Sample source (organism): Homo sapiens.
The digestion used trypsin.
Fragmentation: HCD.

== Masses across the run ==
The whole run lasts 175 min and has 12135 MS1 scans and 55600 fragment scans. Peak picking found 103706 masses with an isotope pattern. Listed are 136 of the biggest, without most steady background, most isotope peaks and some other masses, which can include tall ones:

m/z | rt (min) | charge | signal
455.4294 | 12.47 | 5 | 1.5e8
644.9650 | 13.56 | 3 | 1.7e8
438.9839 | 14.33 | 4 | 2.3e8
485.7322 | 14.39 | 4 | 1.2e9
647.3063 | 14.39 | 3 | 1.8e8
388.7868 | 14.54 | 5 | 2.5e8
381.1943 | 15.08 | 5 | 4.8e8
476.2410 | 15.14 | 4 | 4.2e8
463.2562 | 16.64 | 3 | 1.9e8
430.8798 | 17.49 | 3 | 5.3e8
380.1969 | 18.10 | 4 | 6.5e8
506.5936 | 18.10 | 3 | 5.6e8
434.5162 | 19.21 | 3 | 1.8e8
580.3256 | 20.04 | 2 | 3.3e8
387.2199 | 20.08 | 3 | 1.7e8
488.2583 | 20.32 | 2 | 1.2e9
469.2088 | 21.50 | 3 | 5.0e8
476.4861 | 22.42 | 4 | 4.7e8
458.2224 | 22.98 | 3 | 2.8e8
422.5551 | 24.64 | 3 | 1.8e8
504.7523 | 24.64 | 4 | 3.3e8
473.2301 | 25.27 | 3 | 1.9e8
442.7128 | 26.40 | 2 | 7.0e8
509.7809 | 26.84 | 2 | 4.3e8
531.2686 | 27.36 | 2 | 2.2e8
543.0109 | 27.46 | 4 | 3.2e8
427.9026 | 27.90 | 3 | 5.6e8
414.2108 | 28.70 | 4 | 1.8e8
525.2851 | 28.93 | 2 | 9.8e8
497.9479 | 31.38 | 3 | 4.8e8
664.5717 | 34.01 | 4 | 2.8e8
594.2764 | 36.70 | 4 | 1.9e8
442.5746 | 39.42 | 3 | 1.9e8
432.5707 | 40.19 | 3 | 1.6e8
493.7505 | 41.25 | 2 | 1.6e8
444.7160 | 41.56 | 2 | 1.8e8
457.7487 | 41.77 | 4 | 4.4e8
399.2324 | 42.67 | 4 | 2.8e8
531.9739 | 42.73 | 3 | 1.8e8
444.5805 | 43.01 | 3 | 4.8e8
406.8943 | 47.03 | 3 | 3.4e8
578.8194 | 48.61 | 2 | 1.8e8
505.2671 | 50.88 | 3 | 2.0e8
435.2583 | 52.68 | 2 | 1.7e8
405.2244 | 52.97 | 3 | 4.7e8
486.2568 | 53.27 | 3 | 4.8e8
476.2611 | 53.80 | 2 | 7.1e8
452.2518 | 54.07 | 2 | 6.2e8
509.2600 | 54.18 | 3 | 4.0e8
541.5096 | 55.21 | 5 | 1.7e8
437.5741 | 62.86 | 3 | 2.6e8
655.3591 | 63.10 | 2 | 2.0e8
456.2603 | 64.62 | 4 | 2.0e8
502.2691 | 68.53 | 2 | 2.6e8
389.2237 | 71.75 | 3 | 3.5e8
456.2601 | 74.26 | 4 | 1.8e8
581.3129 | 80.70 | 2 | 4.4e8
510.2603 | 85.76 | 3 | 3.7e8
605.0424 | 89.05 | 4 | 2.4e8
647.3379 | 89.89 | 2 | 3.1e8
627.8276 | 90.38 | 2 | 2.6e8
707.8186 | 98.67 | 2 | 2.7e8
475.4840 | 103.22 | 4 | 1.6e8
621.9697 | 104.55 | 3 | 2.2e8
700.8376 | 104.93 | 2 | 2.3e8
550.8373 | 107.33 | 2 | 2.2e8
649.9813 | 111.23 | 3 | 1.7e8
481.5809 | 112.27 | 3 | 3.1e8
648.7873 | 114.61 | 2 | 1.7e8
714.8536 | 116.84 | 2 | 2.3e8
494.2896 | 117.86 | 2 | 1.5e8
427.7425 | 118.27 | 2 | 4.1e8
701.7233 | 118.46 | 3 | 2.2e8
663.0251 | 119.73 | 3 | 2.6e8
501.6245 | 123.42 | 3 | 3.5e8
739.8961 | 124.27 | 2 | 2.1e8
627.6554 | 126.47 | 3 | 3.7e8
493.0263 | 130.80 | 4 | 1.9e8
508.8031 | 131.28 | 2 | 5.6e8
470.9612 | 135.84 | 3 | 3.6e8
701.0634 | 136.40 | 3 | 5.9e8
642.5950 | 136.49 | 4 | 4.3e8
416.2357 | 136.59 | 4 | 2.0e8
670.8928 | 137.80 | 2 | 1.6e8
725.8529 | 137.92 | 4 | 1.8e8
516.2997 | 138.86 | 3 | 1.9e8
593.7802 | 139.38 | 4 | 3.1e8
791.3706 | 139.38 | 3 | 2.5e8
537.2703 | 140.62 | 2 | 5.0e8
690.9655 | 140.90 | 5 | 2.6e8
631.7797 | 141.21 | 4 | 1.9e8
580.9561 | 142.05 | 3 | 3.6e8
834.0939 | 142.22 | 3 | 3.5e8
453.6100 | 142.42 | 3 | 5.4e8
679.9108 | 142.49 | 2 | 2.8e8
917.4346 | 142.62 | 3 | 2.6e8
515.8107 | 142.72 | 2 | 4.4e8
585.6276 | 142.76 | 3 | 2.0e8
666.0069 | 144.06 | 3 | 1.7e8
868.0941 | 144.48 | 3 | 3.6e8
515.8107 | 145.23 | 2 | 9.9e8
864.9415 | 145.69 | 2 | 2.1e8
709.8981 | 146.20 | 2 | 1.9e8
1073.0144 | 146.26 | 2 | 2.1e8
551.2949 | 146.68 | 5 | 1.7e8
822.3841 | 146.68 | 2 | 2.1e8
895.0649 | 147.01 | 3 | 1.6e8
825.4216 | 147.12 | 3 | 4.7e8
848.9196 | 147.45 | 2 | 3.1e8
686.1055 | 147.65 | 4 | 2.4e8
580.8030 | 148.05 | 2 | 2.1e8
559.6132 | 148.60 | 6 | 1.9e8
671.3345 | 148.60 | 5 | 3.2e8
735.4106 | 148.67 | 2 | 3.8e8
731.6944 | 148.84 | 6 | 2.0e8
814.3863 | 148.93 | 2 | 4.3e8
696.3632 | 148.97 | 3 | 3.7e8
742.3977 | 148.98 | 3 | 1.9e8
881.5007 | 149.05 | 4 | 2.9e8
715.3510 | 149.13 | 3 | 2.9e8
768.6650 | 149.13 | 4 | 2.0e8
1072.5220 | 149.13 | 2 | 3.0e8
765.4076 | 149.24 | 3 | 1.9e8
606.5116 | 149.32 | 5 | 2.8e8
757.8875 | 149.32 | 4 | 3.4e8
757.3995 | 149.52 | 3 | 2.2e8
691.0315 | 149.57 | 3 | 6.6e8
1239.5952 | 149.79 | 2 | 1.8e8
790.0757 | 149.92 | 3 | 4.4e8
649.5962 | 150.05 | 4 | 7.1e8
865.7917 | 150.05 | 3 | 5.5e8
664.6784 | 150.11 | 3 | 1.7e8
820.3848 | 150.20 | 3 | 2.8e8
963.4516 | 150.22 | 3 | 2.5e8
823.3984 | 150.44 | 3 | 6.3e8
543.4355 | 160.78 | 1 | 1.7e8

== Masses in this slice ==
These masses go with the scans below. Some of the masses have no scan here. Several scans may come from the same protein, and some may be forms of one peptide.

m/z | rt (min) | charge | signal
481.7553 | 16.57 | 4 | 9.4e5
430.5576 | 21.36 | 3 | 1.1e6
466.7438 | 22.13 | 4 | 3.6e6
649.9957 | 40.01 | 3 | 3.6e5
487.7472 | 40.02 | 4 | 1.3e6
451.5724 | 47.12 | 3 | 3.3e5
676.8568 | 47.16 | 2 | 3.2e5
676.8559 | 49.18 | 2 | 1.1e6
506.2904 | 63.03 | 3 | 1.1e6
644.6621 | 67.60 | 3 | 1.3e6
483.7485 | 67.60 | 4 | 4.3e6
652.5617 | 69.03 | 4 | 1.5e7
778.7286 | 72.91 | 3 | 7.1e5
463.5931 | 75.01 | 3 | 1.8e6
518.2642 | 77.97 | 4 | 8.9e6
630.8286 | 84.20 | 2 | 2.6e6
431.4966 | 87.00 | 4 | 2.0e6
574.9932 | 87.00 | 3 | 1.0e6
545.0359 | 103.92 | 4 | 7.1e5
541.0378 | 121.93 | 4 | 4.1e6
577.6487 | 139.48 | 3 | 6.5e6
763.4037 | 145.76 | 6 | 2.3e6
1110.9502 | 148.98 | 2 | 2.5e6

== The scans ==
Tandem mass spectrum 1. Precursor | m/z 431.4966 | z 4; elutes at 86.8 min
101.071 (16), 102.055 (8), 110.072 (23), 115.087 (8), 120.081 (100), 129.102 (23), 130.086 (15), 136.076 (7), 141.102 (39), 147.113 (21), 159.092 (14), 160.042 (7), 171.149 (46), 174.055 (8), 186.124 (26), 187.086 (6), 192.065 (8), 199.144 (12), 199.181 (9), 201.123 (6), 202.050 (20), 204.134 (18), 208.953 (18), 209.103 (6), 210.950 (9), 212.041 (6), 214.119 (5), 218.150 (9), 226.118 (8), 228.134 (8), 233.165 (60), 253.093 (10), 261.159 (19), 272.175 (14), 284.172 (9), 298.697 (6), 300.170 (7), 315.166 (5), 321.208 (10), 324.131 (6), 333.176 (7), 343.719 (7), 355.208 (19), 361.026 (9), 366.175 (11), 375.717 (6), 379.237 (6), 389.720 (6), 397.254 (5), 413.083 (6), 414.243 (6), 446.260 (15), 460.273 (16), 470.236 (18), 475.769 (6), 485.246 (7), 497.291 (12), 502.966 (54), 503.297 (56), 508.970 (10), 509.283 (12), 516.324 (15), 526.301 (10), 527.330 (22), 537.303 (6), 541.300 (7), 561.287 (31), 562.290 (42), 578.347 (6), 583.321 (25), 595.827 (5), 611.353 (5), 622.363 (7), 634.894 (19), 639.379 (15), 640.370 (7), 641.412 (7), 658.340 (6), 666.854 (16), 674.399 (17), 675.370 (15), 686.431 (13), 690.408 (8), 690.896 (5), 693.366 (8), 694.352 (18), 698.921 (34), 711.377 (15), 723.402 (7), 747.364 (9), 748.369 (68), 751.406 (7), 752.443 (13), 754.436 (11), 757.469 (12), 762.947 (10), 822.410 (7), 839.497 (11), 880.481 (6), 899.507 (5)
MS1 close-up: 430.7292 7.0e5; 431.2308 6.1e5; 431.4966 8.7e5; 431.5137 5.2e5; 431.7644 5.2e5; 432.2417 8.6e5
Peak annotations: 147.113 = y1 +K; 218.150 = y2 +A; 355.208 = y3 +H; 470.236 = y4 +D; 583.321 = y5 +I; 711.377 = y6 +Q; 675.370 = y12++; 537.303 = y14+++ +FI; 261.159 = b2 +LF; 526.301 = b14+++; 129.102 = y1-H2O; 130.086 = y1-NH3; 201.123 = y2-NH3; 693.366 = y6-H2O; 694.352 = y6-NH3; 822.410 = y7-NH3; 666.854 = y12-NH3++; 723.402 = y13-NH3++; 233.165 = a2; 324.131 = internal-DHA; 366.175 = internal-IDH; 414.243 = internal-IRGS; 101.071 = immonium Q; 110.072 = immonium H; 120.081 = immonium F
Potential peptides: {"LFIIRGSPQQIDHAK": 0.99}
Source protein: Far upstream element-binding protein 2 (KHSRP, Q92945)

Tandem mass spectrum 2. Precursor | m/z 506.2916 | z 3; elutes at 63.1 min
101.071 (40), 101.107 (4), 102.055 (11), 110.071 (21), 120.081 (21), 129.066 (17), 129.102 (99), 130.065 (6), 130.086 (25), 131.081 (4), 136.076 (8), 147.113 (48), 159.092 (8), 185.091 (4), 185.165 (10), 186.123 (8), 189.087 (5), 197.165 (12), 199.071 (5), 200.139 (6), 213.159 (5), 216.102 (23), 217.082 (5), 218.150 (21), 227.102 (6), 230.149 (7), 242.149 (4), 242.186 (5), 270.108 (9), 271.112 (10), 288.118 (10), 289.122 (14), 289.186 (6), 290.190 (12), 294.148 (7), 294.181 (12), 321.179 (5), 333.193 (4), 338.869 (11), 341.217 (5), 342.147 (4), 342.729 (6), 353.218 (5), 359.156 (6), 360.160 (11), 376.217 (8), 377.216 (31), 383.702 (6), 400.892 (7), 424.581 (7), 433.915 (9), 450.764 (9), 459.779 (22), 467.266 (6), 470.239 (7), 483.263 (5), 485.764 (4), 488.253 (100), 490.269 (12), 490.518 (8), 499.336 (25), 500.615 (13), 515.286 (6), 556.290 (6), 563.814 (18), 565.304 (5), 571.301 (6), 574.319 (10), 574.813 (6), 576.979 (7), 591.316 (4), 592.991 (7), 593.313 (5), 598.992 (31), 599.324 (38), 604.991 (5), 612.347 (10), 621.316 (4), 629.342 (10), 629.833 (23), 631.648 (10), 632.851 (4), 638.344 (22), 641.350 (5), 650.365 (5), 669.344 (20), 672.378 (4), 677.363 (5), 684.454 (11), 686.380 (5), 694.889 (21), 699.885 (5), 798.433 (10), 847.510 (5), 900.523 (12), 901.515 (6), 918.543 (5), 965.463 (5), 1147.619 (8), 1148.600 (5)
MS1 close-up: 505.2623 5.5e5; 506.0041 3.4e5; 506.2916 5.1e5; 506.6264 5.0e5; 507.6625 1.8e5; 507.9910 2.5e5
Peak annotations: 147.113 = y1 +K; 294.181 = y2 +F; 847.510 = y7; 918.543 = y8 +A; 459.779 = y8++; 1147.619 = y10 +ND; 574.319 = y10++; 638.344 = y11++ +Q; 694.889 = y12++ +I; 242.186 = b2 +KI; 612.347 = b11++; 129.102 = y1-H2O; 130.086 = y1-NH3; 901.515 = y8-NH3; 565.304 = y10-H2O++; 629.342 = y11-H2O++; 629.833 = y11-NH3++; 686.380 = y12-NH3++; 353.218 = b3-NH3; 467.266 = b4-NH3; 483.263 = b9-NH3++; 677.363 = b12-NH3++; 101.107 = a1; 500.615 = precursor-NH3+++; 101.071 = immonium Q; 120.081 = immonium F
Potential peptides: {"KIQNDAGVRIQFK": 0.99}
Source protein: Far upstream element-binding protein 2 (KHSRP, Q92945) (or a close relative)

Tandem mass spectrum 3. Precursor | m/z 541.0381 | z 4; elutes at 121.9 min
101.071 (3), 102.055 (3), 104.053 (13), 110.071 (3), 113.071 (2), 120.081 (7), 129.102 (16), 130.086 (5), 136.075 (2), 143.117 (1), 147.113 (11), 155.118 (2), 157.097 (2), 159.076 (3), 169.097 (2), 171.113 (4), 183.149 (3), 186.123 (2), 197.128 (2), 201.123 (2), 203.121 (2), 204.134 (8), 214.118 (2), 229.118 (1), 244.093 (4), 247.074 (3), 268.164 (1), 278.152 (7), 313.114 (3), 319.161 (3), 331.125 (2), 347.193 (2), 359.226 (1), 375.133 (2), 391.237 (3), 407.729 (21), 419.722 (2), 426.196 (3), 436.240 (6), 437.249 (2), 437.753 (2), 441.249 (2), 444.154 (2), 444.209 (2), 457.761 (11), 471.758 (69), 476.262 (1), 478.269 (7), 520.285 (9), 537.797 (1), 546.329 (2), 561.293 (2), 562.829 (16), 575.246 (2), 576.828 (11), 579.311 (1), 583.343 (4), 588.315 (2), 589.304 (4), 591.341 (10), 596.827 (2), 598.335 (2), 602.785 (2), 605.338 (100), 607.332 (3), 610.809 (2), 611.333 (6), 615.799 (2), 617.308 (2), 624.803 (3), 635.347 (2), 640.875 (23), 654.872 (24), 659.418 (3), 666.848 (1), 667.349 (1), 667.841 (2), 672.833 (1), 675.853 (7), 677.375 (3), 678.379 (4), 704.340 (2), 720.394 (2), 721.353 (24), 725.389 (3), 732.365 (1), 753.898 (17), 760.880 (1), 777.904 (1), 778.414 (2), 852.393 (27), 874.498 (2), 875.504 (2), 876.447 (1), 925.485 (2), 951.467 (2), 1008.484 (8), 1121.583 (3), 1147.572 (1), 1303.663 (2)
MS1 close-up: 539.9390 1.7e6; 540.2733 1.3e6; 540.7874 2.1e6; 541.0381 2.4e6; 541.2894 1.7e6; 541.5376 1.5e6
Peak annotations: 147.113 = y1 +K; 278.152 = y2 +M; 391.237 = y3 +L; 478.269 = y4 +S; 721.353 = y6 +DQ; 852.393 = y7 +M; 951.467 = y8 +V; 1008.484 = y9 +G; 561.293 = y10++ +I; 407.729 = b7++; 436.240 = b8++ +G; 471.758 = b9++ +A; 520.285 = b10++ +P; 347.193 = b10+++; 576.828 = b11++ +I; 605.338 = b12++ +G; 654.872 = b13++ +V; 720.394 = b14++ +M; 777.904 = b15++ +D; 129.102 = y1-H2O; 130.086 = y1-NH3; 588.315 = y5-H2O; 589.304 = y5-NH3; 120.081 = b2-NH3++; 925.485 = b9-NH3; 596.827 = b12-NH3++; 876.447 = b17-H2O++; 143.117 = internal-IG-CO; 157.097 = internal-GV; 169.097 = internal-AP; 171.113 = internal-IG; 201.123 = internal-SL; 229.118 = internal-LD; 244.093 = internal-DQ; 247.074 = internal-MD; 268.164 = internal-PIG; 313.114 = internal-DQS-H2O; 331.125 = internal-DQS; 375.133 = internal-MDQ; 444.209 = internal-DQSL; 101.071 = immonium Q; 104.053 = immonium M
Potential peptides: {"RVSRSLDGAPIGVMDQSLMK via the M+1 peak": 0.99}
Source protein: Band 4.1-like protein 2 (EPB41L2, O43491)

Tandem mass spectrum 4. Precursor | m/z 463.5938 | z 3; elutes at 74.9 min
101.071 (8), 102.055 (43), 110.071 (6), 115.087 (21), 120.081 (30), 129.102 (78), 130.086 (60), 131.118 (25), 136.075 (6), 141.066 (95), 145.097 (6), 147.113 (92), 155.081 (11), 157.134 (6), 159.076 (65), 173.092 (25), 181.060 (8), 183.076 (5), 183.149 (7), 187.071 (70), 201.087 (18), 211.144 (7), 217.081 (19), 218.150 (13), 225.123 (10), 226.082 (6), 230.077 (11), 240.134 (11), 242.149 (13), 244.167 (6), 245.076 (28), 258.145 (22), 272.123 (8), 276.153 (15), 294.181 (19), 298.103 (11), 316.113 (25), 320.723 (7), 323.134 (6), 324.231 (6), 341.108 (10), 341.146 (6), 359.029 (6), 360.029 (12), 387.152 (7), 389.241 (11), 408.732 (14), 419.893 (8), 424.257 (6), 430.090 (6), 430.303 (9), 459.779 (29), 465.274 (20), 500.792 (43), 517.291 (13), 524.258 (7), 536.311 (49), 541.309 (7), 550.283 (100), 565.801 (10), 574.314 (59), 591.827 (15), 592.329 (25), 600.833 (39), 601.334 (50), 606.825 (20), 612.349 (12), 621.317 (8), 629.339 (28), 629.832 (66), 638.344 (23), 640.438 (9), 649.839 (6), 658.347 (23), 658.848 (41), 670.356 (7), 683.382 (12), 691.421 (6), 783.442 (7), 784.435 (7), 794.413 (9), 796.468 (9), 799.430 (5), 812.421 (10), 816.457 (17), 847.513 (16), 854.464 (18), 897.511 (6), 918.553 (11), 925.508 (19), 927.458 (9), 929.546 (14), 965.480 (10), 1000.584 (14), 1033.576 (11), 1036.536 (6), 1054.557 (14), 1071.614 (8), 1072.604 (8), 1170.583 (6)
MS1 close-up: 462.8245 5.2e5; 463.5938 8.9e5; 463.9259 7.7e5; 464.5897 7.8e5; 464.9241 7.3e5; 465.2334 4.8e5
Relative to scan 2, this peptide measures about 128.09 Da lighter. Shared peaks include scan 2's y1, y2, y7, y8, y8++, y10++ and y11++.
Peak annotations: 147.113 = y1 +K; 294.181 = y2 +F; 691.421 = y5 +RIQ; 847.513 = y7 +GV; 424.257 = y7++; 918.553 = y8 +A; 459.779 = y8++; 1033.576 = y9 +D; 517.291 = y9++; 574.314 = y10++ +N; 638.344 = y11++ +Q; 242.149 = b2 +IQ; 129.102 = y1-H2O; 130.086 = y1-NH3; 565.801 = y10-NH3++; 629.339 = y11-H2O++; 629.832 = y11-NH3++; 225.123 = b2-NH3; 101.071 = immonium Q; 120.081 = immonium F
Potential peptides: {"IQNDAGVRIQFK": 0.99}
Source protein: Far upstream element-binding protein 2 (KHSRP, Q92945) (or a close relative)

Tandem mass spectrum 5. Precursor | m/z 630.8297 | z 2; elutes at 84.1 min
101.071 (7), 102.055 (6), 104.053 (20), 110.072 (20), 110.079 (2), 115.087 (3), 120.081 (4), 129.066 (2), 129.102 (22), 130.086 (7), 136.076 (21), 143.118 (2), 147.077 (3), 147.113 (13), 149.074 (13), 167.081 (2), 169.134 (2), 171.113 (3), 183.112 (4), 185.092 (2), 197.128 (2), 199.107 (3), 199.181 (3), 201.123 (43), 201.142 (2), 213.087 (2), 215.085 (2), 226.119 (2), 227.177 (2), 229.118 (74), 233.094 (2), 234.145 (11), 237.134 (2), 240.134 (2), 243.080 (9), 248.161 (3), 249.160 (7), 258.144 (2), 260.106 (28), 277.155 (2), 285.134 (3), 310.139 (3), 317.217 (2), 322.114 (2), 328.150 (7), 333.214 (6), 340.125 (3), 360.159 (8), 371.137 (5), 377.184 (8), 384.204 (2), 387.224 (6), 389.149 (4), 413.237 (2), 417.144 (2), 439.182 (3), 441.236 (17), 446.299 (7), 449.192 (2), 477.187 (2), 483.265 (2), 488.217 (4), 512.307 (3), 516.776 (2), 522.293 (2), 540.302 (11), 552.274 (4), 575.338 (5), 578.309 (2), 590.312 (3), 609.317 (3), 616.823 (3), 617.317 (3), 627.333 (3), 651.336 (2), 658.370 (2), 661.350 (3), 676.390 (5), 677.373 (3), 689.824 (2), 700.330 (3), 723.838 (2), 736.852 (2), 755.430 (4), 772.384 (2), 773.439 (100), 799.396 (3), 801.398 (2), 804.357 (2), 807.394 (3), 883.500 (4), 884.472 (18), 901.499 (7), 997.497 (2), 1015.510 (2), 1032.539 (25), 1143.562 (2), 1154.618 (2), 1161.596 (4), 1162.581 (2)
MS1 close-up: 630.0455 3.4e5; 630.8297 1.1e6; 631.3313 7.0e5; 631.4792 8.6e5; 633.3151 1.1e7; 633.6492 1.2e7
Peak annotations: 147.113 = y1 +K; 234.145 = y2 +S; 333.214 = y3 +V; 446.299 = y4 +L; 575.338 = y5 +E; 676.390 = y6 +T; 773.439 = y7 +P; 387.224 = y7++; 901.499 = y8 +Q; 1032.539 = y9 +M; 516.776 = y9++; 229.118 = b2 +VE; 360.159 = b3 +M; 488.217 = b4 +Q; 129.102 = y1-H2O; 130.086 = y1-NH3; 658.370 = y6-H2O; 755.430 = y7-H2O; 884.472 = y8-NH3; 1015.510 = y9-NH3; 1143.562 = y10-H2O; 201.123 = a2; 171.113 = internal-PT-CO; 199.107 = internal-PT; 226.119 = internal-QP; 260.106 = internal-MQ; 310.139 = internal-PTE-H2O; 328.150 = internal-PTE; 371.137 = internal-EMQ-H2O; 389.149 = internal-EMQ; 441.236 = internal-PTEL; 540.302 = internal-PTELV; 627.333 = internal-PTELVS; 101.071 = immonium Q; 102.055 = immonium E; 104.053 = immonium M
Potential peptides: {"VEMQPTELVSK": 0.99}
Source protein: Band 4.1-like protein 2 (EPB41L2, O43491)

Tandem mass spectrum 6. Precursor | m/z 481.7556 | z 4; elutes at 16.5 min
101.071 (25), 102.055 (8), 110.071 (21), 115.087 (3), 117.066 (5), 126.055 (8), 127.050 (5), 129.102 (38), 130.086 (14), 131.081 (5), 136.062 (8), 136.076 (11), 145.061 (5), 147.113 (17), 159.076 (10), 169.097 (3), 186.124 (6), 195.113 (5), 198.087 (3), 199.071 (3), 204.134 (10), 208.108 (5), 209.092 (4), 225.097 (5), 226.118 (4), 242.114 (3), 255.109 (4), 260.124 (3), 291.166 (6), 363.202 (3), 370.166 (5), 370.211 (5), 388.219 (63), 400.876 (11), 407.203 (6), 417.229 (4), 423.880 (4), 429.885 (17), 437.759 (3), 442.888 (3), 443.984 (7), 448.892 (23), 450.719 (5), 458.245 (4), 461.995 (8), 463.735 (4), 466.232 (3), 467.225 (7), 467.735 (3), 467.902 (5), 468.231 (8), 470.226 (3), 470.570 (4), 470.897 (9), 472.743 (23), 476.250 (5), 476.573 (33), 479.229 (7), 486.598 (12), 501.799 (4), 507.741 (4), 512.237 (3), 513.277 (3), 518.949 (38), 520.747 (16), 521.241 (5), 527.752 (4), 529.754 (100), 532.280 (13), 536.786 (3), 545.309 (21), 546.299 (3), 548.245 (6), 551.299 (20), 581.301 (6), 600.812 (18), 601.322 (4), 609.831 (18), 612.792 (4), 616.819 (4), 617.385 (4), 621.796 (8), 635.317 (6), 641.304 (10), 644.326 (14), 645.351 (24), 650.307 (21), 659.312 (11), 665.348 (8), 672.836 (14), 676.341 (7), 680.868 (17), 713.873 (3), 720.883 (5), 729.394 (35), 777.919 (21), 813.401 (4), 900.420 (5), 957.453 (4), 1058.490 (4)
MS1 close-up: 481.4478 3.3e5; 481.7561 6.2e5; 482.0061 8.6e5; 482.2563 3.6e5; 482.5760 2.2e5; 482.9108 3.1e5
Peak annotations: 147.113 = y1 +K; 437.759 = y7++; 545.309 = y9++ +SQ; 609.831 = y10++ +E; 645.351 = y11++ +A; 680.868 = y12++ +A; 729.394 = y13++ +P; 486.598 = y13+++; 777.919 = y14++ +P; 518.949 = y14+++; 551.299 = y15+++ +P; 145.061 = b2 +GS; 467.225 = b5 +QPP; 635.317 = b7 +PA; 129.102 = y1-H2O; 130.086 = y1-NH3; 601.322 = y10-NH3++; 720.883 = y13-NH3++; 127.050 = b2-H2O; 255.109 = b3-H2O; 117.066 = a2; 363.202 = internal-PPPA; 466.232 = internal-PPAAE; 101.071 = immonium Q; 102.055 = immonium E
Potential peptides: {"GSQPPPAAESQSSLRRQK": 0.99}
Source protein: Band 4.1-like protein 2 (EPB41L2, O43491)

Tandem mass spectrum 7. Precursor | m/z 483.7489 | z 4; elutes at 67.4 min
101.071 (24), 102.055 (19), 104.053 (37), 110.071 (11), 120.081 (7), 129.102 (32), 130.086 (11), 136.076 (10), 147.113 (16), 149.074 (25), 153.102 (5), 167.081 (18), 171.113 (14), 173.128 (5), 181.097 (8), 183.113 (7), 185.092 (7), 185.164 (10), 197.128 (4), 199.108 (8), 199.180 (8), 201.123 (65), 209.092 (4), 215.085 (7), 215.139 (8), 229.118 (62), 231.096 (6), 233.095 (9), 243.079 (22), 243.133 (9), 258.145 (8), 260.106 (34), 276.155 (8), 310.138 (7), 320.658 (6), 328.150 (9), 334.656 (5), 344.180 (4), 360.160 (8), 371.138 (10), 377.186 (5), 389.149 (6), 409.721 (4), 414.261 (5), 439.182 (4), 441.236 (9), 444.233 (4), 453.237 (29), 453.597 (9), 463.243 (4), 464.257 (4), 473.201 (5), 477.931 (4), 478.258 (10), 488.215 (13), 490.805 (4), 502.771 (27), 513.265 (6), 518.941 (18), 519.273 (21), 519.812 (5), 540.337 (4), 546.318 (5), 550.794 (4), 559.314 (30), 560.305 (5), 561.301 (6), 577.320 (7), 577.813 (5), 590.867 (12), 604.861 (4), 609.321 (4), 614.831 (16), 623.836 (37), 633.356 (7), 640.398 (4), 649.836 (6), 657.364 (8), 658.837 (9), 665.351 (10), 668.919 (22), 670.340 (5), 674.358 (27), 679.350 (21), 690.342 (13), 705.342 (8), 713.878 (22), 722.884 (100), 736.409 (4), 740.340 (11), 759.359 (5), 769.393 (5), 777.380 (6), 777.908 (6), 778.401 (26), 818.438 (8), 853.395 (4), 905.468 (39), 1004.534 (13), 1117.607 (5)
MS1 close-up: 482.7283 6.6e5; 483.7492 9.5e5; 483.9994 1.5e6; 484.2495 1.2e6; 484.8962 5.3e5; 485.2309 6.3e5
Compared with scan 5, this peptide measures about 671.32 Da heavier. The peaks in common include scan 5's b2, b3, b4 and y1. Moved by the same mass, divided by the ion's charge: that scan's y2 to 905.468 (y7 here), y3 to 1004.534 (y8 here), y7++ to 722.884 (y12++ here).
Peak annotations: 147.113 = y1 +K; 276.155 = y2 +E; 561.301 = y4 +RE; 690.342 = y5 +E; 818.438 = y6 +K; 409.721 = y6++; 905.468 = y7 +S; 453.237 = y7++; 1004.534 = y8 +V; 502.771 = y8++; 559.314 = y9++ +L; 623.836 = y10++ +E; 674.358 = y11++ +T; 722.884 = y12++ +P; 229.118 = b2 +VE; 360.160 = b3 +M; 488.215 = b4 +Q; 129.102 = y1-H2O; 130.086 = y1-NH3; 258.145 = y2-H2O; 444.233 = y7-H2O++; 550.794 = y9-NH3++; 614.831 = y10-H2O++; 665.351 = y11-H2O++; 713.878 = y12-H2O++; 777.908 = y13-H2O++; 778.401 = y13-NH3++; 201.123 = a2; 171.113 = internal-PT-CO; 181.097 = internal-PT-H2O; 199.108 = internal-PT; 215.139 = internal-EL-CO; 231.096 = internal-TE; 243.133 = internal-EL; 260.106 = internal-MQ; 310.138 = internal-PTE-H2O; 328.150 = internal-PTE; 344.180 = internal-TEL; 371.138 = internal-EMQ-H2O; 389.149 = internal-EMQ; 441.236 = internal-PTEL; 101.071 = immonium Q; 102.055 = immonium E; 104.053 = immonium M
Potential peptides: {"VEMQPTELVSKEREEK": 0.99}
Source protein: Band 4.1-like protein 2 (EPB41L2, O43491)

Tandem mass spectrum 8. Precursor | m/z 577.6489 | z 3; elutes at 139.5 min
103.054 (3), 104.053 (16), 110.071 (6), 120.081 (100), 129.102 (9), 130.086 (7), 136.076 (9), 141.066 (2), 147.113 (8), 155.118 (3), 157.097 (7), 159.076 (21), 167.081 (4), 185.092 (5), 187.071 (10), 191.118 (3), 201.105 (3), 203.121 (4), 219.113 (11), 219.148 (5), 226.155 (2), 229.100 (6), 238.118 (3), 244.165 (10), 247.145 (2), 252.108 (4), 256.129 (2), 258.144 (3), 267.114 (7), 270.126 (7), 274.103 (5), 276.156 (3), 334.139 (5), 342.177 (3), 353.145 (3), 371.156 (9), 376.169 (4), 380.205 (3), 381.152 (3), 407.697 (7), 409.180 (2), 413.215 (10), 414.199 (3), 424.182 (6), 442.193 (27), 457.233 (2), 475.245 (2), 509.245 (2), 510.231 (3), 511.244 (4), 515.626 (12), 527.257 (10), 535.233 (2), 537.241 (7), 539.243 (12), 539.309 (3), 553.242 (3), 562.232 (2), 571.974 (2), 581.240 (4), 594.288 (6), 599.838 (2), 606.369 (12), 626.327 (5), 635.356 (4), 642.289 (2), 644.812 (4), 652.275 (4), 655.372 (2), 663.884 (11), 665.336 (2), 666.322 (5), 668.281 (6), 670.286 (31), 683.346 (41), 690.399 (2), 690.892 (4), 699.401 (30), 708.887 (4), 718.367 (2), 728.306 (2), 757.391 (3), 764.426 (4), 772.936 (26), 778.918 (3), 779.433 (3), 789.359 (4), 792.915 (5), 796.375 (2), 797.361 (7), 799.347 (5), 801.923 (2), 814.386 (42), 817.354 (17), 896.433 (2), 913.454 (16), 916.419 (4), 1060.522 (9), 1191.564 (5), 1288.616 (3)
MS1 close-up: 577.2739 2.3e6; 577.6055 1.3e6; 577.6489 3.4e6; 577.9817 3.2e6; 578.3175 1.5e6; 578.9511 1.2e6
Peak annotations: 147.113 = y1 +K; 606.369 = y11++; 663.884 = y12++ +D; 699.401 = y13++ +A; 772.936 = y14++ +F; 515.626 = y14+++; 187.071 = b2 +DA; 334.139 = b3 +F; 665.336 = b12++; 757.391 = b14++ +IA; 792.915 = b15++ +A; 129.102 = y1-H2O; 130.086 = y1-NH3; 655.372 = y12-NH3++; 690.399 = y13-H2O++; 690.892 = y13-NH3++; 764.426 = y14-NH3++; 159.076 = a2; 571.974 = precursor-NH3+++; 414.199 = internal-DAVQ; 120.081 = immonium F
Potential peptides: {"DAFADAVQRARQIAAK": 0.90}
Source protein: Far upstream element-binding protein 2 (KHSRP, Q92945)

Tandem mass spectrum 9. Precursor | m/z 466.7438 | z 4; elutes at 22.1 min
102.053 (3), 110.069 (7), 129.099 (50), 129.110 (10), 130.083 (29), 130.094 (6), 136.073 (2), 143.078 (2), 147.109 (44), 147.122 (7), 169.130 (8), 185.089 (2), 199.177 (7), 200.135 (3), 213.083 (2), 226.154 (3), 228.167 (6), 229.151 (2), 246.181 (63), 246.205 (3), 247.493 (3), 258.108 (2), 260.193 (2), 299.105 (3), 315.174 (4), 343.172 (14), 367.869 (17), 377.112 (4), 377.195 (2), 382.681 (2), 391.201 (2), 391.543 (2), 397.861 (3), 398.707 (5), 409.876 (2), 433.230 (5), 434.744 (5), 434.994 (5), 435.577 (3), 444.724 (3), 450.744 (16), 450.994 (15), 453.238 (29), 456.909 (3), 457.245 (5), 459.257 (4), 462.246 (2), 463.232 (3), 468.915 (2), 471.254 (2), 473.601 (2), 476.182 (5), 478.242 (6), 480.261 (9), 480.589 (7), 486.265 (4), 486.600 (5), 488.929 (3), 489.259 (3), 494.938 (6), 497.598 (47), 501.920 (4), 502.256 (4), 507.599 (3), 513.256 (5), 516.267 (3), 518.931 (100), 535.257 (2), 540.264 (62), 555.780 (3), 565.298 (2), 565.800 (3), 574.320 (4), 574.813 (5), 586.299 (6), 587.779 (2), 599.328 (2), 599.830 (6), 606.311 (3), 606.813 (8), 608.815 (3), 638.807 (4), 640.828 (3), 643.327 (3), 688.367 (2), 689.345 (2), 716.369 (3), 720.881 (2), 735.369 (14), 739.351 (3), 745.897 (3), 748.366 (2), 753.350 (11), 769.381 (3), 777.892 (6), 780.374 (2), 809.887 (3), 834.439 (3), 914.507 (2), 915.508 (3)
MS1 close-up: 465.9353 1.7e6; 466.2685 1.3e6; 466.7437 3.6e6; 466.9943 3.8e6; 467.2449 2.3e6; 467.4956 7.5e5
Peak annotations: 260.193 = y2 +IK; 735.369 = y6; 834.439 = y7 +V; 398.707 = b6++; 565.298 = b9++ +HPV; 377.195 = b9+++; 608.815 = b10++ +S; 753.350 = b12++ +C(cam)E; 457.245 = y8-H2O++; 462.246 = precursor-H2O++++; 110.069 = immonium H; 565.800 = b9++ M+1
Potential peptides: {"REERPQHPVSC(cam)EVIK": 0.90}
Source protein: tRNA-dihydrouridine(20) synthase [NAD(P)+]-like (DUS2, Q9NX74)

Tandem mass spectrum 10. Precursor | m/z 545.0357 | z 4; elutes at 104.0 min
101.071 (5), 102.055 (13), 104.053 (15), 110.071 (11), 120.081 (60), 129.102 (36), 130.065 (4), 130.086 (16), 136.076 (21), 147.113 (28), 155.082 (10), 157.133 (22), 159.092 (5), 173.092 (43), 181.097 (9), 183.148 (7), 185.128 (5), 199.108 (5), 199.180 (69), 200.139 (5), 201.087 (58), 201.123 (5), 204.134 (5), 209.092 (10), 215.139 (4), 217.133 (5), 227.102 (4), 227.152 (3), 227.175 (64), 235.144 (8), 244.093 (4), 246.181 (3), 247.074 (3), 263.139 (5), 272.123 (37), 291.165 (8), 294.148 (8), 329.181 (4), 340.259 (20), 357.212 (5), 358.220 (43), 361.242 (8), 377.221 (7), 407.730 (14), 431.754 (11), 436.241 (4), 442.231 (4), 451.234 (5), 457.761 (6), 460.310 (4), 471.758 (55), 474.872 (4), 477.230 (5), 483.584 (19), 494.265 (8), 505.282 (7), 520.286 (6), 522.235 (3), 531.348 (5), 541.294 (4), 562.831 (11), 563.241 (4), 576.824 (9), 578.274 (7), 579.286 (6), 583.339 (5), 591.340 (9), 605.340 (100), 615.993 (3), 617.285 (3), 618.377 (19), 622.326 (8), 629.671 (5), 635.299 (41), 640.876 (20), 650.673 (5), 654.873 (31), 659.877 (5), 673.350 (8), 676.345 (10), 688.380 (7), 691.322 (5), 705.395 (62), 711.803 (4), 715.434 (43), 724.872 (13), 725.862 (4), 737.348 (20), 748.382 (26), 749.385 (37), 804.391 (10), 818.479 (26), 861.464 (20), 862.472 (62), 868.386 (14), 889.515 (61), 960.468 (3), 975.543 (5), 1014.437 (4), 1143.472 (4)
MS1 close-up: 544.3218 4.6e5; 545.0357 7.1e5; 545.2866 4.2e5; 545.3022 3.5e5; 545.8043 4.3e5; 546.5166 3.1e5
Peak annotations: 147.113 = y1 +K; 294.148 = y2 +M(ox); 494.265 = y4 +SL; 622.326 = y5 +Q; 737.348 = y6 +D; 868.386 = y7 +M; 407.730 = b7++; 436.241 = b8++ +G; 291.165 = b8+++; 471.758 = b9++ +A; 520.286 = b10++ +P; 576.824 = b11++ +I; 605.340 = b12++ +G; 654.873 = b13++ +V; 129.102 = y1-H2O; 130.086 = y1-NH3; 673.350 = y6-CH4SO; 804.391 = y7-CH4SO; 120.081 = b2-NH3++; 244.093 = internal-DGA; 329.181 = internal-QSL; 101.071 = immonium Q; 104.053 = immonium M
Potential peptides: {"RVSRSLDGAPIGVMDQSLM(ox)K via the M+1 peak": 0.99}
Source protein: Band 4.1-like protein 2 (EPB41L2, O43491)

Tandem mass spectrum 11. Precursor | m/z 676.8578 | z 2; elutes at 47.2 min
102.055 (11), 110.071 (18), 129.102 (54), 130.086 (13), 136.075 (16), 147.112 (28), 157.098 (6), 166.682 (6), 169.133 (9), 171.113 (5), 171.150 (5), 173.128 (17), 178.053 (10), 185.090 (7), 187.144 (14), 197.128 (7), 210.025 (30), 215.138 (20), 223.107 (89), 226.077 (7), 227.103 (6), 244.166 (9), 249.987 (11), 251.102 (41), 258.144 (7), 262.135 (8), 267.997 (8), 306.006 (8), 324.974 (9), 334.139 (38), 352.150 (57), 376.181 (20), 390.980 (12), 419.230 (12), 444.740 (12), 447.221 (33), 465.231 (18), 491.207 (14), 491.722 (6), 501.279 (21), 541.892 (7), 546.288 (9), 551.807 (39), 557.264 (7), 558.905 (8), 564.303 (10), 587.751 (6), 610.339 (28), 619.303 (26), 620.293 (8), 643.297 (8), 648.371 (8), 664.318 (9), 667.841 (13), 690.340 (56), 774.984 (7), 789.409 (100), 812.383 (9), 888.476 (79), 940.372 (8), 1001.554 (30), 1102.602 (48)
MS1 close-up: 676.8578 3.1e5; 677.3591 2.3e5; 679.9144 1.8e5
Peak annotations: 147.112 = y1 +K; 262.135 = y2 +D; 376.181 = y4 +GG; 491.207 = y5 +D; 619.303 = y6 +K; 690.340 = y7 +A; 789.409 = y8 +V; 888.476 = y9 +V; 444.740 = y9++; 1001.554 = y10 +L; 501.279 = y10++; 1102.602 = y11 +T; 551.807 = y11++; 251.102 = b2 +SY; 352.150 = b3 +T; 465.231 = b4 +L; 564.303 = b5 +V; 546.288 = b11++; 129.102 = y1-H2O; 130.086 = y1-NH3; 334.139 = b3-H2O; 447.221 = b4-H2O; 223.107 = a2; 667.841 = precursor-H2O++; 171.113 = internal-VA; 187.144 = internal-TL-CO; 197.128 = internal-TL-H2O; 215.138 = internal-TL; 136.075 = immonium Y
Potential peptides: {"SYTLVVAKDGGDK": 0.99}
Source protein: Band 4.1-like protein 2 (EPB41L2, O43491)

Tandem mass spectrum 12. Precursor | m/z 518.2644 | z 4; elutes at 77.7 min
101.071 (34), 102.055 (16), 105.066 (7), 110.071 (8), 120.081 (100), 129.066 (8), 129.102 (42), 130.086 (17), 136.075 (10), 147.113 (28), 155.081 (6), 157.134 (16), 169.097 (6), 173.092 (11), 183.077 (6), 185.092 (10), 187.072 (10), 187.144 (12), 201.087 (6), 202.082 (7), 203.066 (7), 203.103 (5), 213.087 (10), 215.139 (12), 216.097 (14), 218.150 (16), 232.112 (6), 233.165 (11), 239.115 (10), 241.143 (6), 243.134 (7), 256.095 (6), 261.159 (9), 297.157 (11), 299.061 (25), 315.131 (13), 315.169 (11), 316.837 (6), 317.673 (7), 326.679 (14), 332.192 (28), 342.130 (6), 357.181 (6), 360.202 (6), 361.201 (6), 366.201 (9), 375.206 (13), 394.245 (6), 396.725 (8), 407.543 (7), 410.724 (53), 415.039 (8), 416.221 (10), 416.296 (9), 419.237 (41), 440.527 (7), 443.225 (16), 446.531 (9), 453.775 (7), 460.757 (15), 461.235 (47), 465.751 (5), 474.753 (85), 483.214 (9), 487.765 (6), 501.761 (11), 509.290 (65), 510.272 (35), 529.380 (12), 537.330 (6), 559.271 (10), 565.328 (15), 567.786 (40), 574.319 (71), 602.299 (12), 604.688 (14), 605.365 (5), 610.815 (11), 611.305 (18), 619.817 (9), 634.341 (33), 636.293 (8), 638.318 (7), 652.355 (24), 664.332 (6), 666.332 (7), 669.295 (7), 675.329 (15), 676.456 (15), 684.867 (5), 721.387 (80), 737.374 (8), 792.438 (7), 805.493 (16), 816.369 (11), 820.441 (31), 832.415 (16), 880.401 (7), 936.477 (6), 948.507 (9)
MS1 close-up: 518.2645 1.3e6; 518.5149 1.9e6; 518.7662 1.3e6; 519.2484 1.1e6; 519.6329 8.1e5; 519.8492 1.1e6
Peak annotations: 147.113 = y1 +K; 218.150 = y2 +A; 332.192 = y3 +N; 461.235 = y4 +E; 574.319 = y5 +L; 721.387 = y6 +F; 361.201 = y6++; 936.477 = y8 +SQ; 239.115 = b2 +TH; 652.355 = b6; 326.679 = b6++; 375.206 = b7++ +P; 820.441 = b8 +A; 410.724 = b8++; 948.507 = b9 +Q; 474.753 = b9++; 316.837 = b9+++; 510.272 = b10++ +A; 567.786 = b11++ +D; 611.305 = b12++ +S; 675.329 = b13++ +Q; 129.102 = y1-H2O; 130.086 = y1-NH3; 315.169 = y3-NH3; 443.225 = y4-H2O; 832.415 = y7-NH3; 416.221 = y7-H2O++; 634.341 = b6-H2O; 317.673 = b6-H2O++; 366.201 = b7-H2O++; 465.751 = b9-H2O++; 501.761 = b10-NH3++; 559.271 = b11-NH3++; 602.299 = b12-H2O++; 666.332 = b13-H2O++; 169.097 = internal-PA; 185.092 = internal-SP; 187.072 = internal-AD; 203.066 = internal-DS; 215.139 = internal-LE-CO; 216.097 = internal-SQ; 233.165 = internal-FL-CO; 243.134 = internal-LE; 261.159 = internal-FL; 297.157 = internal-PAQ; 315.131 = internal-QAD; 101.071 = immonium Q; 102.055 = immonium E; 110.071 = immonium H; 120.081 = immonium F
Potential peptides: {"THRGLSPAQADSQFLENAK": 0.99}
Source protein: Band 4.1-like protein 2 (EPB41L2, O43491)

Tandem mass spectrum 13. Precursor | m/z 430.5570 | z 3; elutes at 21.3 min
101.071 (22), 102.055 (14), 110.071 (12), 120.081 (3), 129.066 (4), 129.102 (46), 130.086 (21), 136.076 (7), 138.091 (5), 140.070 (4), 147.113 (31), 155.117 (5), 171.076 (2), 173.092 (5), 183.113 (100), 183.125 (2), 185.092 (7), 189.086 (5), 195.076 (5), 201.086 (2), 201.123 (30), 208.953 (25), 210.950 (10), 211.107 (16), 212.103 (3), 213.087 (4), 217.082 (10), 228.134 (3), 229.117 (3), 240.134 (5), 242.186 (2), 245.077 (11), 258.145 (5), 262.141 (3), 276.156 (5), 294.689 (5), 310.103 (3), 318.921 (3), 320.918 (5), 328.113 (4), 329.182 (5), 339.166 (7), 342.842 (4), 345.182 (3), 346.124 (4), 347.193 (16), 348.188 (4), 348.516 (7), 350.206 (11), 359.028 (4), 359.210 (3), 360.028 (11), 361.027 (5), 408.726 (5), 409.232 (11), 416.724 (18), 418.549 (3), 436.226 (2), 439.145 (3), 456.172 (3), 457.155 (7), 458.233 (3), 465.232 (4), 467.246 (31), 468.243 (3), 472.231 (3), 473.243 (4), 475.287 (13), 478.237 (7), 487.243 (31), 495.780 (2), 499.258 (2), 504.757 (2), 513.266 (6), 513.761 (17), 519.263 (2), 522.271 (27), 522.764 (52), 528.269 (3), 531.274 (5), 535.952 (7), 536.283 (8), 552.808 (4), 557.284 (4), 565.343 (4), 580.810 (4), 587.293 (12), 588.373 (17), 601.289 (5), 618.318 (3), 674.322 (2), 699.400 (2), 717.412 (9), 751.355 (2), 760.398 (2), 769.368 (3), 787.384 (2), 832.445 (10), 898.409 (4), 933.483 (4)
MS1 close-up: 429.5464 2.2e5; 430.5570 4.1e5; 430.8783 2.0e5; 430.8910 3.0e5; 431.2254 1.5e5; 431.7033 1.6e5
Peak annotations: 147.113 = y1 +K; 276.156 = y2 +E; 347.193 = y3 +A; 475.287 = y4 +K; 588.373 = y5 +L; 294.689 = y5++; 717.412 = y6 +E; 359.210 = y6++; 832.445 = y7 +N(deam); 416.724 = y7++; 933.483 = y8 +T; 467.246 = y8++; 531.274 = y9++ +Q; 580.810 = y10++ +V; 229.117 = b2 +EV; 129.102 = y1-H2O; 130.086 = y1-NH3; 258.145 = y2-H2O; 699.400 = y6-H2O; 350.206 = y6-H2O++; 522.271 = y9-H2O++; 522.764 = y9-NH3++; 211.107 = b2-H2O; 339.166 = b3-H2O; 102.055 = a1; 201.123 = a2; 329.182 = a3; 173.092 = internal-AE-CO; 189.086 = internal-TN(deam)-CO; 201.086 = internal-AE; 217.082 = internal-TN(deam); 228.134 = internal-VQ; 242.186 = internal-LK; 245.077 = internal-N(deam)E; 328.113 = internal-TN(deam)E-H2O; 346.124 = internal-TN(deam)E; 101.071 = immonium Q
Potential peptides: {"EVQTN(deam)ELKAEK": 0.99}
Source protein: Band 4.1-like protein 2 (EPB41L2, O43491)

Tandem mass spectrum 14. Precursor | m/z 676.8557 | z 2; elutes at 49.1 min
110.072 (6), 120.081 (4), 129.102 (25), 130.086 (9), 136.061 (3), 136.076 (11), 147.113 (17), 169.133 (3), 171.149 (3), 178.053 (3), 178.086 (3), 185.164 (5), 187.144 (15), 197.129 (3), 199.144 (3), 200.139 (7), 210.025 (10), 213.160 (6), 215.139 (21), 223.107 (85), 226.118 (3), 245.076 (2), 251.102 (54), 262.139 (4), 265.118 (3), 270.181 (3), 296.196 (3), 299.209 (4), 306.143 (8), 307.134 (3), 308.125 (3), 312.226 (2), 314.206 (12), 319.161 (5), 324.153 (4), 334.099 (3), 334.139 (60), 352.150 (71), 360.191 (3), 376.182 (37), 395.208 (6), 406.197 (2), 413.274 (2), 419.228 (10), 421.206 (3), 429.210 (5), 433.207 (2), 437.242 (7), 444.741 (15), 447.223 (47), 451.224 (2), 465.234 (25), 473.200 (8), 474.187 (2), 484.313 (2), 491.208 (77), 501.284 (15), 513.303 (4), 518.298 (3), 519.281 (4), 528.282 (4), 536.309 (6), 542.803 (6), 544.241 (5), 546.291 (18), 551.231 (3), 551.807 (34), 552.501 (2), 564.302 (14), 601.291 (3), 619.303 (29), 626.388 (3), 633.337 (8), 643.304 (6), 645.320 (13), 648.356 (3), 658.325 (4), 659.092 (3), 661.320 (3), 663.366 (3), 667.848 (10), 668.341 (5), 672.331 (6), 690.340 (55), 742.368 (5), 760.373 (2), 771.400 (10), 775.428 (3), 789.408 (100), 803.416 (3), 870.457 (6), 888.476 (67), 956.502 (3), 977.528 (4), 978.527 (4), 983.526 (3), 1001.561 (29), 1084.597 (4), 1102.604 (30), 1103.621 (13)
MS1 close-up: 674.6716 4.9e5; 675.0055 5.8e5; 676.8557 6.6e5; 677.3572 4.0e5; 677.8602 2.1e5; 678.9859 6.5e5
The same precursor as scan 11, but 2 min later. Recurring here: scan 11's y7, y8, y9, y9++, y10, y10++, y11 and y11++.
Peak annotations: 147.113 = y1 +K; 262.139 = y2 +D; 319.161 = y3 +G; 376.182 = y4 +G; 491.208 = y5 +D; 619.303 = y6 +K; 690.340 = y7 +A; 789.408 = y8 +V; 395.208 = y8++; 888.476 = y9 +V; 444.741 = y9++; 1001.561 = y10 +L; 501.284 = y10++; 1102.604 = y11 +T; 551.807 = y11++; 633.337 = y12++ +Y; 251.102 = b2 +SY; 352.150 = b3 +T; 465.234 = b4 +L; 564.302 = b5 +V; 663.366 = b6 +V; 977.528 = b9 +AKD; 546.291 = b11++ +GG; 129.102 = y1-H2O; 130.086 = y1-NH3; 473.200 = y5-H2O; 474.187 = y5-NH3; 601.291 = y6-H2O; 672.331 = y7-H2O; 771.400 = y8-H2O; 1084.597 = y11-H2O; 542.803 = y11-H2O++; 334.139 = b3-H2O; 447.223 = b4-H2O; 223.107 = a2; 324.153 = a3; 437.242 = a4; 536.309 = a5; 667.848 = precursor-H2O++; 668.341 = precursor-NH3++; 171.149 = internal-VV-CO; 185.164 = internal-LV-CO; 187.144 = internal-TL-CO; 197.129 = internal-TL-H2O; 199.144 = internal-VV; 200.139 = internal-AK; 213.160 = internal-LV; 215.139 = internal-TL; 265.118 = internal-YT; 270.181 = internal-VVA; 296.196 = internal-TLV-H2O; 299.209 = internal-VAK; 312.226 = internal-LVV; 314.206 = internal-TLV; 413.274 = internal-TLVV; 136.076 = immonium Y; 978.527 = b9 M+1
Potential peptides: {"SYTLVVAKDGGDK": 0.99}
Source protein: Band 4.1-like protein 2 (EPB41L2, O43491)

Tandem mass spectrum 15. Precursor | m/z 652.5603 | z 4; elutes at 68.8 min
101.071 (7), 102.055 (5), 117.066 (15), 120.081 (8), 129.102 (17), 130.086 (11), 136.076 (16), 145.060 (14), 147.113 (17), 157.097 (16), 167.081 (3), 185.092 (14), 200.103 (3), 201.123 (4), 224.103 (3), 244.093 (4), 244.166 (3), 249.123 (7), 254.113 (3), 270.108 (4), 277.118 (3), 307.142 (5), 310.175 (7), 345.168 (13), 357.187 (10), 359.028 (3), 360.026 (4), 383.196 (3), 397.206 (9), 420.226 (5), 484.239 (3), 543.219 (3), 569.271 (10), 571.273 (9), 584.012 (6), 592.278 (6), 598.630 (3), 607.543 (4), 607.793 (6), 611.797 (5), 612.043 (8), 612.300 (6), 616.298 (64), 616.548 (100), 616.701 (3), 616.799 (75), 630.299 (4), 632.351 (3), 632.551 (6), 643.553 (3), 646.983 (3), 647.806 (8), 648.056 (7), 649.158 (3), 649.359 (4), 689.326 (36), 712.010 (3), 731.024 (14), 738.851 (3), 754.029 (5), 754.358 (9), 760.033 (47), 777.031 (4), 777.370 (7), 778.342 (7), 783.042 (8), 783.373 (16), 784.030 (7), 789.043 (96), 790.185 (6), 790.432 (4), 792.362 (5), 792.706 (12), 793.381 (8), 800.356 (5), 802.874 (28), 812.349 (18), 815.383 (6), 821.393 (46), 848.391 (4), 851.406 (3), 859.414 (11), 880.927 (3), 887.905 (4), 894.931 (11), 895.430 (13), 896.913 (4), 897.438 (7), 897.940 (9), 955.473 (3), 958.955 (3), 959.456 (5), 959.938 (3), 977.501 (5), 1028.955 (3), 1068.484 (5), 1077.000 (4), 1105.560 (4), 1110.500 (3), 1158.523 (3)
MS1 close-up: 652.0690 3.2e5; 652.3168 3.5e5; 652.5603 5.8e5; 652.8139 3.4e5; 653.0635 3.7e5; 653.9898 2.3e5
Peak annotations: 147.113 = y1 +K; 307.142 = y2 +C(cam); 420.226 = y3 +L; 592.278 = y5 +GD; 689.326 = y6 +P; 345.168 = y6++; 630.299 = y11++; 897.940 = y17++; 1077.000 = y20++ +DQD; 357.187 = b3 +REA; 569.271 = b5 +PD; 812.349 = b7 +QD; 802.874 = b15++; 859.414 = b16++ +L; 894.931 = b17++ +A; 959.456 = b18++ +Q(deam); 129.102 = y1-H2O; 130.086 = y1-NH3; 800.356 = y7-H2O; 1068.484 = y20-NH3++; 647.806 = precursor-H2O++++; 648.056 = precursor-NH3++++; 270.108 = internal-DPG; 543.219 = internal-PGDLC(cam); 101.071 = immonium Q; 102.055 = immonium E; 895.430 = b17++ M+1
Potential peptides: {"REAPDQDPGGPRAQELAQ(deam)PGDLC(cam)K via the M+1 peak": 0.90}
Source protein: tRNA-dihydrouridine(20) synthase [NAD(P)+]-like (DUS2, Q9NX74)

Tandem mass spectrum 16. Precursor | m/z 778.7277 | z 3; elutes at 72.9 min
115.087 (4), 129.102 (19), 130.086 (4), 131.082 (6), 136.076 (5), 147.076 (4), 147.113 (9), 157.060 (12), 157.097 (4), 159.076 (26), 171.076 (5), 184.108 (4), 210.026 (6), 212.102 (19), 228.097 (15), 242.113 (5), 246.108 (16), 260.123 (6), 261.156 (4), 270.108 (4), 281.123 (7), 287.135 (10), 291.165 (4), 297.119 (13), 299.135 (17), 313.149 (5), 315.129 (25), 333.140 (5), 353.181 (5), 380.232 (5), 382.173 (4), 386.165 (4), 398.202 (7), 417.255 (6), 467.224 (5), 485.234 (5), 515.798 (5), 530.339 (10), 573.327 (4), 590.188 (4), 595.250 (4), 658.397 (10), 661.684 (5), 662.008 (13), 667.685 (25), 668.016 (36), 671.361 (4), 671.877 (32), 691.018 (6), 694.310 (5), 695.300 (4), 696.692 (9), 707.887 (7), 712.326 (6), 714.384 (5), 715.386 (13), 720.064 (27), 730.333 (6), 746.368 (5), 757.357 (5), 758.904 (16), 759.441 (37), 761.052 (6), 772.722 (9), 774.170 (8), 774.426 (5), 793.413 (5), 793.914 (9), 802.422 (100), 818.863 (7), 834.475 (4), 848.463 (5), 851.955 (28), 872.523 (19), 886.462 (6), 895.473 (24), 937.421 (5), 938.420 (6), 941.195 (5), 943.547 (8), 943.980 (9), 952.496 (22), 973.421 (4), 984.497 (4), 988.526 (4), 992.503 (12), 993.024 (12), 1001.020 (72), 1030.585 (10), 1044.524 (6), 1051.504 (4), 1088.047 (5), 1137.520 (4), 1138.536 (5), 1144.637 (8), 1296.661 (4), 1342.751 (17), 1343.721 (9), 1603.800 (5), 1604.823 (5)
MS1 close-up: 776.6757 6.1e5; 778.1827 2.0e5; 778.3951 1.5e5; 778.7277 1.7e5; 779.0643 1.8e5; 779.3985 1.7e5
Peak annotations: 147.113 = y1 +K; 261.156 = y2 +N; 131.082 = y2++; 417.255 = y3 +R; 530.339 = y4 +L; 658.397 = y5 +Q; 759.441 = y6 +T; 380.232 = y6++; 872.523 = y7 +I; 1030.585 = y9 +SA; 515.798 = y9++; 1144.637 = y10 +N; 1342.751 = y12 +PT; 671.877 = y12++; 715.386 = y13++ +S; 758.904 = y14++ +S; 802.422 = y15++ +S; 851.955 = y16++ +V; 895.473 = y17++ +S; 952.496 = y18++ +N; 1001.020 = y19++ +P; 1044.524 = y20++ +S; 696.692 = y20+++; 1088.047 = y21++ +S; 159.076 = b2 +TG; 246.108 = b3 +S; 333.140 = b4 +S; 730.333 = b8; 129.102 = y1-H2O; 130.086 = y1-NH3; 793.413 = y15-H2O++; 793.914 = y15-NH3++; 886.462 = y17-H2O++; 943.980 = y18-NH3++; 992.503 = y19-NH3++; 228.097 = b3-H2O; 315.129 = b4-H2O; 712.326 = b8-H2O; 973.421 = b11-H2O; 772.722 = precursor-NH3+++; 184.108 = internal-PN-CO; 212.102 = internal-PN; 281.123 = internal-SPN-H2O; 299.135 = internal-SPN; 313.149 = internal-PTN; 386.165 = internal-SSPN; 398.202 = internal-PNSV; 485.234 = internal-PNSVS
Potential peptides: {"TGSSPNSVSSSPTNSAITQLRNK via the M+1 peak": 0.99}
Source protein: Zinc finger E-box-binding homeobox 2 (ZEB2, O60315)

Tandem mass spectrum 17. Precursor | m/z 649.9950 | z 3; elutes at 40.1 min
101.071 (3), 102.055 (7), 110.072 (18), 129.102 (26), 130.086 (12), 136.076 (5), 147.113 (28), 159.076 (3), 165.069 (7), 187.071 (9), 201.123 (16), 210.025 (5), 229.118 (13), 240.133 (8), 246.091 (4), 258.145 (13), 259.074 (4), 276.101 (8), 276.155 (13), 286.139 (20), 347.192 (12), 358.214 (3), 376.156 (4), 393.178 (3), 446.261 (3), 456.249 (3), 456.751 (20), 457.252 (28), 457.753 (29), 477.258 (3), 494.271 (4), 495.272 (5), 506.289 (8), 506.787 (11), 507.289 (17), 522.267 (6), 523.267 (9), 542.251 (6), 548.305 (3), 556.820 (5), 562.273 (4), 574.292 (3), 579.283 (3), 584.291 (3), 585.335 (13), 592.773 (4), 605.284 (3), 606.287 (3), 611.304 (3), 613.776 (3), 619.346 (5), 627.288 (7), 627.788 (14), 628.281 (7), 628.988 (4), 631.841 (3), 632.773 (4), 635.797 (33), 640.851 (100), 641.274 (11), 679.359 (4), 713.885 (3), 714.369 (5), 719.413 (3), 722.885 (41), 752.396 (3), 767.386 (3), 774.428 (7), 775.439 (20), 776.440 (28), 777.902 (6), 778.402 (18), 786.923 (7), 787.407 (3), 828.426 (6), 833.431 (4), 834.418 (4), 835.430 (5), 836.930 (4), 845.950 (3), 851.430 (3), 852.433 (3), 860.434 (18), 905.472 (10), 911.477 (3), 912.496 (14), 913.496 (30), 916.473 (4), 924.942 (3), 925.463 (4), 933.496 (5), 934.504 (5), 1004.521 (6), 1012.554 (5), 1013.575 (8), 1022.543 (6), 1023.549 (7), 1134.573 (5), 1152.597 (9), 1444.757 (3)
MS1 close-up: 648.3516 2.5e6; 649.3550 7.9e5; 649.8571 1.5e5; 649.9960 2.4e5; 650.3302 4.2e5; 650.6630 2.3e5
Relative to scan 7, the neutral mass is about 16.00 Da heavier. Shared peaks include that scan's b2, y1, y2, y7, y8 and y12++. Moved by the same mass: that scan's b3 to 376.156.
Peak annotations: 147.113 = y1 +K; 276.155 = y2 +E; 905.472 = y7; 1004.521 = y8 +V; 1444.757 = y12; 722.885 = y12++; 786.923 = y13++ +Q; 860.434 = y14++ +M(ox); 924.942 = y15++ +E; 229.118 = b2 +VE; 376.156 = b3 +M(ox); 836.930 = b14++; 129.102 = y1-H2O; 130.086 = y1-NH3; 258.145 = y2-H2O; 713.885 = y12-H2O++; 714.369 = y12-NH3++; 777.902 = y13-H2O++; 778.402 = y13-NH3++; 851.430 = y14-H2O++; 201.123 = a2; 101.071 = immonium Q; 102.055 = immonium E
Potential peptides: {"VEM(ox)QPTELVSKEREEK": 0.99}
Source protein: Band 4.1-like protein 2 (EPB41L2, O43491)

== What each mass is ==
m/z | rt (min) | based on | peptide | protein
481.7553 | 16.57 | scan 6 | GSQPPPAAESQSSLRRQK | EPB41L2
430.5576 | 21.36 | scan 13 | EVQTN(deam)ELKAEK | EPB41L2
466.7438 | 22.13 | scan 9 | REERPQHPVSC(cam)EVIK | DUS2
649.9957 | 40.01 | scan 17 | VEM(ox)QPTELVSKEREEK | EPB41L2
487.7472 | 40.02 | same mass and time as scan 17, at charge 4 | VEM(ox)QPTELVSKEREEK | EPB41L2
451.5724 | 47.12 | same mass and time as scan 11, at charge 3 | SYTLVVAKDGGDK | EPB41L2
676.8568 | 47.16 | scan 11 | SYTLVVAKDGGDK | EPB41L2
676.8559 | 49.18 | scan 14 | SYTLVVAKDGGDK | EPB41L2
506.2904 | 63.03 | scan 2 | KIQNDAGVRIQFK | KHSRP (or a close relative)
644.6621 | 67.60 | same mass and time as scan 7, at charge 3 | VEMQPTELVSKEREEK | EPB41L2
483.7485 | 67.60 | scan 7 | VEMQPTELVSKEREEK | EPB41L2
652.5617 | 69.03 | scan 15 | REAPDQDPGGPRAQELAQ(deam)PGDLC(cam)K via the M+1 peak | DUS2
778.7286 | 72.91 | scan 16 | TGSSPNSVSSSPTNSAITQLRNK via the M+1 peak | ZEB2
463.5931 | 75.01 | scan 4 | IQNDAGVRIQFK | KHSRP (or a close relative)
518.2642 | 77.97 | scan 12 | THRGLSPAQADSQFLENAK | EPB41L2
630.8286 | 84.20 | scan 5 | VEMQPTELVSK | EPB41L2
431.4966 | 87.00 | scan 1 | LFIIRGSPQQIDHAK | KHSRP
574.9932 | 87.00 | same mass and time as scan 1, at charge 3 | LFIIRGSPQQIDHAK | KHSRP
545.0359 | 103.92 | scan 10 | RVSRSLDGAPIGVMDQSLM(ox)K via the M+1 peak | EPB41L2
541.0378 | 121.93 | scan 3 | RVSRSLDGAPIGVMDQSLMK via the M+1 peak | EPB41L2
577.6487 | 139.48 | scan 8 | DAFADAVQRARQIAAK | KHSRP
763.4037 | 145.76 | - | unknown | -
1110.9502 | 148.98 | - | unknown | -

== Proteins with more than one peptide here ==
- Scans 1, 2, 4 and 8: 4 peptides of Far upstream element-binding protein 2 (KHSRP, Q92945). These scans cover residues 72-87, 347-359 and 474-488 of its 711 residues. 2 of the peptides could also come from a close relative.
- Scans 3, 5, 6, 7, 10, 11, 12, 13, 14 and 17: 7 peptides of Band 4.1-like protein 2 (EPB41L2, O43491). These scans cover residues 46-63, 87-99, 161-176, 196-206, 381-399 and 546-565 of its 1005 residues.
- Scans 9 and 15: 2 peptides of tRNA-dihydrouridine(20) synthase [NAD(P)+]-like (DUS2, Q9NX74). These scans cover residues 187-201 and 453-476 of its 493 residues.